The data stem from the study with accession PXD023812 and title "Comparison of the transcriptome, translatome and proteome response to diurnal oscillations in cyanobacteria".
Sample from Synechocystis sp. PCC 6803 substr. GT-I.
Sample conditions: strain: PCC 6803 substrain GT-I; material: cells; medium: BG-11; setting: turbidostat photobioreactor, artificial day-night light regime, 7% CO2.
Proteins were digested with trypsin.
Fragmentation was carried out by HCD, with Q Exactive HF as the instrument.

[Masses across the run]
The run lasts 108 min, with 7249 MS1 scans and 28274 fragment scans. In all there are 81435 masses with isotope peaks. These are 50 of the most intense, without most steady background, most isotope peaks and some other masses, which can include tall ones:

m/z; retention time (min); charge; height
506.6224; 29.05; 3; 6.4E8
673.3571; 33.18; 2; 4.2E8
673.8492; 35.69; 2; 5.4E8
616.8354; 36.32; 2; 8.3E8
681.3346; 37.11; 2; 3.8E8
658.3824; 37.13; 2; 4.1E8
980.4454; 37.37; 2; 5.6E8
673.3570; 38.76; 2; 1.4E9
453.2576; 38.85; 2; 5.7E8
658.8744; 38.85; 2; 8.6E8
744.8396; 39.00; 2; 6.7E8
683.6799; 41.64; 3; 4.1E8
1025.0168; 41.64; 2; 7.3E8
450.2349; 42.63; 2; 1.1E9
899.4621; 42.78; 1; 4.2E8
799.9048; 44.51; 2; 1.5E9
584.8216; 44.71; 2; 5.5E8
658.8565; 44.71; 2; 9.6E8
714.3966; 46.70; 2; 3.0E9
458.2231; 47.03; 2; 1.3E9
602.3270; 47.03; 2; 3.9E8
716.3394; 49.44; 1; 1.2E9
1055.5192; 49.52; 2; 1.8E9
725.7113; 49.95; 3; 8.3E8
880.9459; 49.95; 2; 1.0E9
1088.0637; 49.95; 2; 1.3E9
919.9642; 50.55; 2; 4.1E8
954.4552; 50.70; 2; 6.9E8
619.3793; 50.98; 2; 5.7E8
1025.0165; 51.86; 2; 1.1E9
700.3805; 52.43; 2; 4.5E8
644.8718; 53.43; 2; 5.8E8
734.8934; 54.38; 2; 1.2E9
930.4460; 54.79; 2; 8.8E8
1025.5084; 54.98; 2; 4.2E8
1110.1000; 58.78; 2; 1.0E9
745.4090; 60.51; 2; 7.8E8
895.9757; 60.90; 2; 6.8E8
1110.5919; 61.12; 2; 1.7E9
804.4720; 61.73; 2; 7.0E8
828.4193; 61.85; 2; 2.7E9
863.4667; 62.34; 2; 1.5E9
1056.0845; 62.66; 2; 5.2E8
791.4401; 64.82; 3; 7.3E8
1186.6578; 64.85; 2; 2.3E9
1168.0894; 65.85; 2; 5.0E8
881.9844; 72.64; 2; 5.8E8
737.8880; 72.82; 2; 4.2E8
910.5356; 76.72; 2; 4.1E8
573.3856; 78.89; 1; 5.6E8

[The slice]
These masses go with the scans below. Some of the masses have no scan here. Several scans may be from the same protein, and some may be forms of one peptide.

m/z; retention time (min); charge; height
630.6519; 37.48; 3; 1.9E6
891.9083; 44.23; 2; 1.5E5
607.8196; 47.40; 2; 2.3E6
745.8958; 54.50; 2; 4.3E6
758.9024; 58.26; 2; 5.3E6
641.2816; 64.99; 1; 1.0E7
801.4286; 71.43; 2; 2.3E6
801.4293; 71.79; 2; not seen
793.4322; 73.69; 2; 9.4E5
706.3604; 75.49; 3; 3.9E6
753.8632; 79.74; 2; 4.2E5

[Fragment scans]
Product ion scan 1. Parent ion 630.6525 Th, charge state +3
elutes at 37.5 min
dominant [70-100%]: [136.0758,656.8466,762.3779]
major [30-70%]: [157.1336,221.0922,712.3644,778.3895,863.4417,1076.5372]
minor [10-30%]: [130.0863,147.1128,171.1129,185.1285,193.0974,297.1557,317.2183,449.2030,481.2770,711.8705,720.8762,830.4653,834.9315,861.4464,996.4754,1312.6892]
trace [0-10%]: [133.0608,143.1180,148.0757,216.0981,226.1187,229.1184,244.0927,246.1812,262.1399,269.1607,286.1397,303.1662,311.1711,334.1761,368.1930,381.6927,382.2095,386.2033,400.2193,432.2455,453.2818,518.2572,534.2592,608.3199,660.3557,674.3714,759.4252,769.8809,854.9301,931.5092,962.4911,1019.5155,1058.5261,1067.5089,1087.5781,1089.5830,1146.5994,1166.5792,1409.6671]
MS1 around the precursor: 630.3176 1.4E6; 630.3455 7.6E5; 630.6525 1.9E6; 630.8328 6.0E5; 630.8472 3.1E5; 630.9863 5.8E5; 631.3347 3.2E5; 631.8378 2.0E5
Peak labels: y1 +K (147.1128), y2 +V (246.1812), y3 +A (317.2183), y4 +D (432.2455), y6 +LE (674.3714), y7 +R (830.4653), y10 +AAD (1087.5781), y11^2 +Q (608.3199), y12 +P (1312.6892), y12^2 (656.8466), y13^2 +Q (720.8762), y14^2 +D (778.3895), y15^2 +L (834.9315), y16^2 +G (863.4417), b2 +YG (221.0922), b3 +L (334.1761), b4 +D (449.2030), y1-17 (130.0863), y13-18^2 (711.8705), y13-17^2 (712.3644), y14-17^2 (769.8809), y16-17^2 (854.9301), a2 (193.0974), int GL-28 (143.1180), int GL (171.1129), int DQ-28 (216.0981), int QP (226.1187), int LD (229.1184), int DQ (244.0927), int GLD (286.1397), int PQA (297.1557), int PQAA (368.1930), Y immonium (136.0758)
First choice: YGLDQPQAADRLEDAVK isolated at M+1 [secure, 99%]
Source protein: 3-isopropylmalate dehydrogenase (leuB, P73960)

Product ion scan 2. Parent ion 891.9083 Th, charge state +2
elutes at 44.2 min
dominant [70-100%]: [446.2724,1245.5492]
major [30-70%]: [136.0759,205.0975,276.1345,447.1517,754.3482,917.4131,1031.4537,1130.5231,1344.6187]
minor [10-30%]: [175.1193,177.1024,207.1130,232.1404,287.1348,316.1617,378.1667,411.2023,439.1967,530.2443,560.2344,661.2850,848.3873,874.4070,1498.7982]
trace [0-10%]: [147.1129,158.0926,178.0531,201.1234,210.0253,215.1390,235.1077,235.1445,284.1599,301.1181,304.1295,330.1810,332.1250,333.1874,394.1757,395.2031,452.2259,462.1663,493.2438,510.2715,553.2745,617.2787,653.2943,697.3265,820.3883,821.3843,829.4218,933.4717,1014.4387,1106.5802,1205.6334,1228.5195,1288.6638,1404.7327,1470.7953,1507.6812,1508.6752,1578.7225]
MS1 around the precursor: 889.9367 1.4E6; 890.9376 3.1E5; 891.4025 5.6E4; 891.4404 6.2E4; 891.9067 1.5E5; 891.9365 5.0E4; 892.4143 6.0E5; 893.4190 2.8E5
Peak labels: y1 +R (175.1193), y2 +G (232.1404), y3 +Y (395.2031), y4 +G (452.2259), y5 +T (553.2745), y7 +GS (697.3265), y8 +G (754.3482), y9 +Y (917.4131), y10 +N (1031.4537), y11 +V (1130.5231), y12 +D (1245.5492), y13 +V (1344.6187), y14 +Y (1507.6812), y15 +A (1578.7225), b2 +GF (205.0975), b3 +A (276.1345), b4 +Y (439.1967), b6 +VD (653.2943), y1-17 (158.0926), y12-17 (1228.5195), b8-18 (848.3873), a2 (177.1024), a4 (411.2023), int AY-28 (207.1130), int AY (235.1077), int YVD (378.1667), Y immonium (136.0759), y14 isotope (1508.6752)
First choice: GFAYVDVNYGGSTGYGR [secure, 99%]
Source protein: Slr0825 protein (slr0825, Q55413)

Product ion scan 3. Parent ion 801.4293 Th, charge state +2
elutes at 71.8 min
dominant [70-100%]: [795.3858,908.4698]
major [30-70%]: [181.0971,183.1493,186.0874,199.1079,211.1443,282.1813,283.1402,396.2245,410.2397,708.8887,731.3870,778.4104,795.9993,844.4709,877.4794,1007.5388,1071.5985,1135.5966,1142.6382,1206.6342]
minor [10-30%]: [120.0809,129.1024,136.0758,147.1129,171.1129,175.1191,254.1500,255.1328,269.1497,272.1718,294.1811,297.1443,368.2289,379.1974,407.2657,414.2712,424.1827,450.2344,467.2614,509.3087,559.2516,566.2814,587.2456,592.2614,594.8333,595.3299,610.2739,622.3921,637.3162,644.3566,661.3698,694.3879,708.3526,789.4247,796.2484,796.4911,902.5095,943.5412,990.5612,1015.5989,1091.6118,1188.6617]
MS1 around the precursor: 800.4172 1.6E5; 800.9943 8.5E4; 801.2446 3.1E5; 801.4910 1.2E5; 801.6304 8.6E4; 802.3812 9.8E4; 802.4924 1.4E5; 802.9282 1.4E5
Peak labels: y1 +R (175.1191), y4 +MM(ox)L (566.2814), y5 +A (637.3162), y6 +A (708.3526), y7 +S (795.3858), y8 +L (908.4698), y9 +V (1007.5388), y10 +Q (1135.5966), y11 +A (1206.6342), y13^2 +PL (708.8887), b2 +AN (186.0874), b3 +P (283.1402), b4 +L (396.2245), b5 +A (467.2614), b7 +QV (694.3879), y6-64 (644.3566), y7-64 (731.3870), y8-64 (844.4709), y9-64 (943.5412), y10-64 (1071.5985), y11-64 (1142.6382), b4-17 (379.1974), b5-17 (450.2344), b9-17 (877.4794), a4 (368.2289), int PLA (282.1813), int PLAQ (410.2397), int PLAQV (509.3087), int PLAQVL (622.3921)
First choice: ANPLAQVLSAAMM(ox)LR [uncertain, 55%] or ANPLAQVLSAAM(ox)MLR [uncertain, 45%]
Positional isomers that this scan does not fully resolve.
Source protein: 3-isopropylmalate dehydrogenase (leuB, P73960)

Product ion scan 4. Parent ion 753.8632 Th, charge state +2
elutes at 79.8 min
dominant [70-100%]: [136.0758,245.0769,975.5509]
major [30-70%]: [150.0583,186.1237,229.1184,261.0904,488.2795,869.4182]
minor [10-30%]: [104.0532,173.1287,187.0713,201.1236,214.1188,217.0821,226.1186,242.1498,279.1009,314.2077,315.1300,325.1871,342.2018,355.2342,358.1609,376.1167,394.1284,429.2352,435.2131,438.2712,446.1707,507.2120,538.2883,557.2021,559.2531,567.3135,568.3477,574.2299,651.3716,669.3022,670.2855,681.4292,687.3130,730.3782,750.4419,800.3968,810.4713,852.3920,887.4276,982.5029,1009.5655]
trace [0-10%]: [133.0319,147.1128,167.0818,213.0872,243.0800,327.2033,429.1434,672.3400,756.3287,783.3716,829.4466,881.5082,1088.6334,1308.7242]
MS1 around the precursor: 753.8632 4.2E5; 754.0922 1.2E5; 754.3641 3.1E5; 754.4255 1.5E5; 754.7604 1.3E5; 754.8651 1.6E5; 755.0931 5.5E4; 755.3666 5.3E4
Peak labels: y1 +M (150.0583), y2 +E (279.1009), y3 +D (394.1284), y4 +L (507.2120), b4 (446.1707), b5 +Q (574.2299), b6 +L (687.3130), b7 +L (800.3968), b8 +S (887.4276), y2-18 (261.0904), y3-18 (376.1167), b2-17 (243.0800), b4-17 (429.1434), b5-17 (557.2021), b6-18 (669.3022), b6-17 (670.2855), b7-17 (783.3716), b8-18 (869.4182), b9-18 (982.5029), int LLS (314.2077), int GEQ (315.1300), int ILD (342.2018), int QLL (355.2342), int LDE (358.1609), int SILD (429.2352), M immonium (104.0532)
First choice: QMGEQLLSILDEM [secure, 99%]
Source protein: 3-isopropylmalate dehydrogenase (leuB, P73960)
Likely interfering peptide: NVLQLIEAAGYLPQVIEYVK [z=3] - y1 (147.1128), b2 (214.1188), b3 (327.2033), y4 (538.2883), b5 (568.3477), y5 (651.3716), b6 (681.4292), y6 (750.4419), b7 (810.4713), b8 (881.5082), y8 (975.5509), b10 (1009.5655), y9 (1088.6334), y11 (1308.7242)

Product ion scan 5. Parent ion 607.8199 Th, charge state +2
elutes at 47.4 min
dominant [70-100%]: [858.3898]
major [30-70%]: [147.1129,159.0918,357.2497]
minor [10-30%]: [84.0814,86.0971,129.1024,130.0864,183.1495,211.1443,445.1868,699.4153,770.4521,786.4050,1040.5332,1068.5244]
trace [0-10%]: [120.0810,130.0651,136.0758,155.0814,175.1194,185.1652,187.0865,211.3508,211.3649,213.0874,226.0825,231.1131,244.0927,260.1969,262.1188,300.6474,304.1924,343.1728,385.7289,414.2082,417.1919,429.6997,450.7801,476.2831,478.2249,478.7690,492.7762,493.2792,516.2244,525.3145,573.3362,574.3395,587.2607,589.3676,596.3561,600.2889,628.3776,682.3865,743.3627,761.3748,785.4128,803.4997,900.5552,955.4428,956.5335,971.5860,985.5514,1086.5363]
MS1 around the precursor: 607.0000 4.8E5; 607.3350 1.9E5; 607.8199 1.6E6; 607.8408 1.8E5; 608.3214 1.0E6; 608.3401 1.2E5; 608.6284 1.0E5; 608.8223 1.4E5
Peak labels: y1 +K (147.1129), y2 +I (260.1969), y3 +P (357.2497), y5 +RD (628.3776), y6 +A (699.4153), y7 +A (770.4521), y7^2 (385.7289), y8 +W (956.5335), y8^2 (478.7690), b3 +(pyro)-QFW (445.1868), b4 +A (516.2244), b5 +A (587.2607), b6 +R (743.3627), b7 +D (858.3898), b7^2 (429.6997), b8 +P (955.4428), b8^2 (478.2249), b9 +I (1068.5244), y1-18 (129.1024), y1-17 (130.0864), y6-17 (682.3865), a2 (231.1131), a3 (417.1919), a9 (1040.5332), int PI-28 (183.1495), int PI (211.1443), int DP (213.0874), int ARD (343.1728), int AARD (414.2082), K-17 immonium (84.0814), L/I immonium (86.0971), F immonium (120.0810), W immonium (159.0918)
First choice: (pyro)-QFWAARDPIK [secure, 99%]
Source protein: Pyruvate dehydrogenase E1 component subunit alpha (pdhA, P74490)

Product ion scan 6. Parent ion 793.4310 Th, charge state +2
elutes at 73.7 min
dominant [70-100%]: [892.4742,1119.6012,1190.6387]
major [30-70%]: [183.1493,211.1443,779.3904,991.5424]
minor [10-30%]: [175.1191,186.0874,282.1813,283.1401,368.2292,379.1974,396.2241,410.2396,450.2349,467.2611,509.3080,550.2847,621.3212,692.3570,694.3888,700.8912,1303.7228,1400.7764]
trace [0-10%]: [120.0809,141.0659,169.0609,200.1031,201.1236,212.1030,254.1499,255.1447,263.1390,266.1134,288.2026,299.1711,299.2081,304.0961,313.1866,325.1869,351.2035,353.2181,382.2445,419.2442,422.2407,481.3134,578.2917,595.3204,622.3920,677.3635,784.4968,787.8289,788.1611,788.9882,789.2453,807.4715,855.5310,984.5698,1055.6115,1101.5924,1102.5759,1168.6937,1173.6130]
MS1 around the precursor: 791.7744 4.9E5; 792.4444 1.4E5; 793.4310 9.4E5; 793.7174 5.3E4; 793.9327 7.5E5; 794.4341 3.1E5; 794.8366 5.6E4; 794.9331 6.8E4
Peak labels: y1 +R (175.1191), y2 +L (288.2026), y3 +M (419.2442), y4 +M (550.2847), y5 +A (621.3212), y6 +A (692.3570), y7 +S (779.3904), y8 +L (892.4742), y9 +V (991.5424), y10 +Q (1119.6012), y11 +A (1190.6387), y12 +L (1303.7228), y13 +P (1400.7764), y13^2 (700.8912), b2 +AN (186.0874), b3 +P (283.1401), b4 +L (396.2241), b5 +A (467.2611), b6 +Q (595.3204), b7 +V (694.3888), b8 +L (807.4715), y10-18 (1101.5924), y10-17 (1102.5759), y11-17 (1173.6130), b2-17 (169.0609), b3-17 (266.1134), b4-17 (379.1974), b5-17 (450.2349), b6-17 (578.2917), b7-17 (677.3635), a3 (255.1447), a4 (368.2292), int PL-28 (183.1493), int AQ (200.1031), int LS (201.1236), int PL (211.1443), int NP (212.1030), int PLA (282.1813), int AQV (299.1711), int LAQ (313.1866), int NPL (325.1869), int PLAQ (410.2396), int PLAQV (509.3080), int PLAQVL (622.3920)
First choice: ANPLAQVLSAAMMLR [secure, 99%]
Source protein: 3-isopropylmalate dehydrogenase (leuB, P73960)

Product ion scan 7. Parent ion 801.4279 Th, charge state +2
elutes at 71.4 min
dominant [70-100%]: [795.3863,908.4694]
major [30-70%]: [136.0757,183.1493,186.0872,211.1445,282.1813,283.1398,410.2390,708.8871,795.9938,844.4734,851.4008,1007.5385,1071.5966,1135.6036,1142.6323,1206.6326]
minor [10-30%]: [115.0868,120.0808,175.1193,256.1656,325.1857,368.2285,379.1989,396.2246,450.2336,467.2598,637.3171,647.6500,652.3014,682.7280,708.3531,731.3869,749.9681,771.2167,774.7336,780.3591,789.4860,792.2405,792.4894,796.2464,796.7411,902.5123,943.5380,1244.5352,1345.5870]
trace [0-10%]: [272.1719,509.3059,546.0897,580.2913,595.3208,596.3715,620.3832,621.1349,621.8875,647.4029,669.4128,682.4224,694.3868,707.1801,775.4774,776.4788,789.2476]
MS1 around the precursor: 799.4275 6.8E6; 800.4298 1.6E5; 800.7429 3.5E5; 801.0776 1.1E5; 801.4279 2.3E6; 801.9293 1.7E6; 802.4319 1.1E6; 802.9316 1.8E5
Relative to scan 6, the neutral mass is about 15.99 Da heavier. The peaks in common include scan 6's b2, b3, b4, b5, b6, b7 and y1. Moved by the same mass: scan 6's y5 to 637.3171, y6 to 708.3531, y7 to 795.3863, y8 to 908.4694, y9 to 1007.5385.
Peak labels: y1 +R (175.1193), y5 (637.3171), y6 +A (708.3531), y7 +S (795.3863), y8 +L (908.4694), y9 +V (1007.5385), y10 +Q (1135.6036), y11 +A (1206.6326), y13^2 +PL (708.8871), b2 +AN (186.0872), b3 +P (283.1398), b4 +L (396.2246), b5 +A (467.2598), b6 +Q (595.3208), b7 +V (694.3868), y7-64 (731.3869), y8-64 (844.4734), y9-64 (943.5380), y10-64 (1071.5966), y11-64 (1142.6323), b4-17 (379.1989), b5-17 (450.2336), a4 (368.2285), int PL-28 (183.1493), int PL (211.1445), int PLA (282.1813), int NPL (325.1857), int PLAQ (410.2390), int PLAQV (509.3059)
First choice: ANPLAQVLSAAMM(ox)LR [uncertain, 50%] or ANPLAQVLSAAM(ox)MLR [uncertain, 45%]
Positional isomers that this scan does not fully resolve.
Source protein: 3-isopropylmalate dehydrogenase (leuB, P73960)

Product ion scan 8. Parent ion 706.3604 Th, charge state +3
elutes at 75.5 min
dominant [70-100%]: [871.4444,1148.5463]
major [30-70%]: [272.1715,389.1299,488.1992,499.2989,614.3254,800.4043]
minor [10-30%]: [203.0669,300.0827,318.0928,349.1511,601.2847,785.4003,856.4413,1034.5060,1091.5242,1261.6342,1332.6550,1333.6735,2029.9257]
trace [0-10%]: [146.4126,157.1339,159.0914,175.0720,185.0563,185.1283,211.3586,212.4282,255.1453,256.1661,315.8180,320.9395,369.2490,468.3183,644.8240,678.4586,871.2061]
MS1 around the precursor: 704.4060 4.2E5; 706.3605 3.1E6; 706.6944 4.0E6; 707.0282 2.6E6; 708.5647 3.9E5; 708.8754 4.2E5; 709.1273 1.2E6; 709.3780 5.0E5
Peak labels: y2 +PR (272.1715), y4 +NL (499.2989), y5 +D (614.3254), y6 +W (800.4043), y7 +A (871.4444), y8 +Y (1034.5060), y9 +G (1091.5242), y10 +G (1148.5463), y11 +I (1261.6342), b2 +DS (203.0669), b3 +D (318.0928), b4 +A (389.1299), b5 +V (488.1992), b6 +L (601.2847), b8 +LA (785.4003), b9 +A (856.4413), y2-17 (255.1453), b2-18 (185.0563), b3-18 (300.0827), a2 (175.0720), int LA-28 (157.1339), int LA (185.1283), int LAA (256.1661), int GGYA (349.1511), int LLAA (369.2490), W immonium (159.0914)
First choice: DSDAVLLAAIGGYAWDNLPR [secure, 99%]
Source protein: 3-isopropylmalate dehydrogenase (leuB, P73960)

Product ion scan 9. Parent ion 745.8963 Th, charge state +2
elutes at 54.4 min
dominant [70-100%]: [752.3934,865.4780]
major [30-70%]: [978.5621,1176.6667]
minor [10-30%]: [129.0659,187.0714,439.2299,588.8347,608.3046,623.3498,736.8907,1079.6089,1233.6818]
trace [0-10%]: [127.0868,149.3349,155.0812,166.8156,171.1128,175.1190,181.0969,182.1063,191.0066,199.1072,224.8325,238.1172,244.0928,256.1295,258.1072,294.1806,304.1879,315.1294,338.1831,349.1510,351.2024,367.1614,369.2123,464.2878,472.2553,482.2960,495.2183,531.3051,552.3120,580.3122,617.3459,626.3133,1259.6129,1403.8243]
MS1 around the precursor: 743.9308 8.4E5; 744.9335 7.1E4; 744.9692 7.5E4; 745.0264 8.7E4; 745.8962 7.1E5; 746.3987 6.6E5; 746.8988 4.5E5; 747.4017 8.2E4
Peak labels: y1 +R (175.1190), y2 +Y (338.1831), y3 +T (439.2299), y4 +L (552.3120), y5 +A (623.3498), y6 +E (752.3934), y7 +I (865.4780), y8 +L (978.5621), y9 +T (1079.6089), y10 +P (1176.6667), y10^2 (588.8347), y11 +G (1233.6818), y11^2 (617.3459), b2 +AG (129.0659), b3 +E (258.1072), b4 +G (315.1294), b7 +PTL (626.3133), y9-18^2 (531.3051), b6-18 (495.2183), b7-18 (608.3046), parent-18^2 (736.8907), int GP-28 (127.0868), int GP (155.0812), int PT-28 (171.1128), int PT-18 (181.0969), int GE (187.0714), int PT (199.1072), int GPT-18 (238.1172), int GEG (244.0928), int GPT (256.1295), int GPTL (369.2123)
First choice: AGEGPTLIEALTYR [secure, 99%]
Source protein: Pyruvate dehydrogenase E1 component subunit alpha (pdhA, P74490)

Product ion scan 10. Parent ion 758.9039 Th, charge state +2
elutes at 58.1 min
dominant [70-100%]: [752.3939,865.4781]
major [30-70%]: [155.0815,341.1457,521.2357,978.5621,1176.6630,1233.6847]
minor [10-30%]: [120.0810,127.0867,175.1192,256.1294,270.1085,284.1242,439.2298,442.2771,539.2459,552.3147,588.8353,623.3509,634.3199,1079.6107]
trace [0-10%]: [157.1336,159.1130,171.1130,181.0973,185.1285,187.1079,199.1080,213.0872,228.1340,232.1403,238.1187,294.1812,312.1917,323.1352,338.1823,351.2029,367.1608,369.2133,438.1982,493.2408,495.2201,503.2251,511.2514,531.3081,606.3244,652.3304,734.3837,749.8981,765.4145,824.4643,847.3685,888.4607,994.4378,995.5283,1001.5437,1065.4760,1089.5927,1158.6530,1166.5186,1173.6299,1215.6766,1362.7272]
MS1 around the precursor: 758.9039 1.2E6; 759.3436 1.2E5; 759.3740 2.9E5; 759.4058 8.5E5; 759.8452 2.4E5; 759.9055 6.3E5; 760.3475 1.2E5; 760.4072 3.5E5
Compared with scan 9, this peptide measures about 26.02 Da heavier. Recurring here: scan 9's y5, y6, y7, y8, y9, y10, y10^2 and y11. Shifted by that mass: scan 9's b2 to 155.0815, b3 to 284.1242, b4 to 341.1457, b7 to 652.3304.
Peak labels: y1 +R (175.1192), y2 +Y (338.1823), y3 +T (439.2298), y4 +L (552.3147), y5 +A (623.3509), y6 +E (752.3939), y7 +I (865.4781), y8 +L (978.5621), y9 +T (1079.6107), y10 +P (1176.6630), y10^2 (588.8353), y11 +G (1233.6847), y12 +E (1362.7272), b2 +(+26)-AG (155.0815), b3 +E (284.1242), b4 +G (341.1457), b5 +P (438.1982), b6 +T (539.2459), b7 +L (652.3304), b8 +I (765.4145), y5-17 (606.3244), y6-18 (734.3837), y9-18^2 (531.3081), y10-18 (1158.6530), y11-18 (1215.6766), b4-18 (323.1352), b6-18 (521.2357), b7-18 (634.3199), a2 (127.0867), a3 (256.1294), a6 (511.2514), parent-18^2 (749.8981), int AL-28 (157.1336), int PT-28 (171.1130), int PT-18 (181.0973), int AL (185.1285), int PT (199.1080), int PTL-18 (294.1812), int PTL (312.1917), int GPTL (369.2133)
First choice: (+26)-AGEGPTLIEALTYR [probable, 90%]
Source protein: Pyruvate dehydrogenase E1 component subunit alpha (pdhA, P74490)

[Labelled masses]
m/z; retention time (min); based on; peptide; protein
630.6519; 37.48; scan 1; YGLDQPQAADRLEDAVK isolated at M+1; leuB
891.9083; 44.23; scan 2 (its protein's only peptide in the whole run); GFAYVDVNYGGSTGYGR; Slr0825 protein (Q55413) (rests on one peptide)
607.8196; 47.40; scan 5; (pyro)-QFWAARDPIK; pdhA
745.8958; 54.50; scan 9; AGEGPTLIEALTYR; pdhA
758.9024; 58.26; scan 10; (+26)-AGEGPTLIEALTYR; pdhA
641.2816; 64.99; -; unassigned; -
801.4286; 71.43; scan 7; ANPLAQVLSAAMM(ox)LR (site uncertain); leuB
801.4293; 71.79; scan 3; ANPLAQVLSAAMM(ox)LR (site uncertain); leuB
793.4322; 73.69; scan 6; ANPLAQVLSAAMMLR; leuB
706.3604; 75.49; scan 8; DSDAVLLAAIGGYAWDNLPR; leuB
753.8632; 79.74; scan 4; QMGEQLLSILDEM; leuB

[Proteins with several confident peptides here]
- Scans 1, 3, 4, 6, 7 and 8: 4 peptides of 3-isopropylmalate dehydrogenase (leuB, P73960). These scans cover residues 67-86, 295-326 and 350-362 of its 362 residues.
- Scans 5, 9 and 10: 2 peptides of Pyruvate dehydrogenase E1 component subunit alpha (pdhA, P74490). These scans cover residues 248-261 and 280-289 of its 342 residues.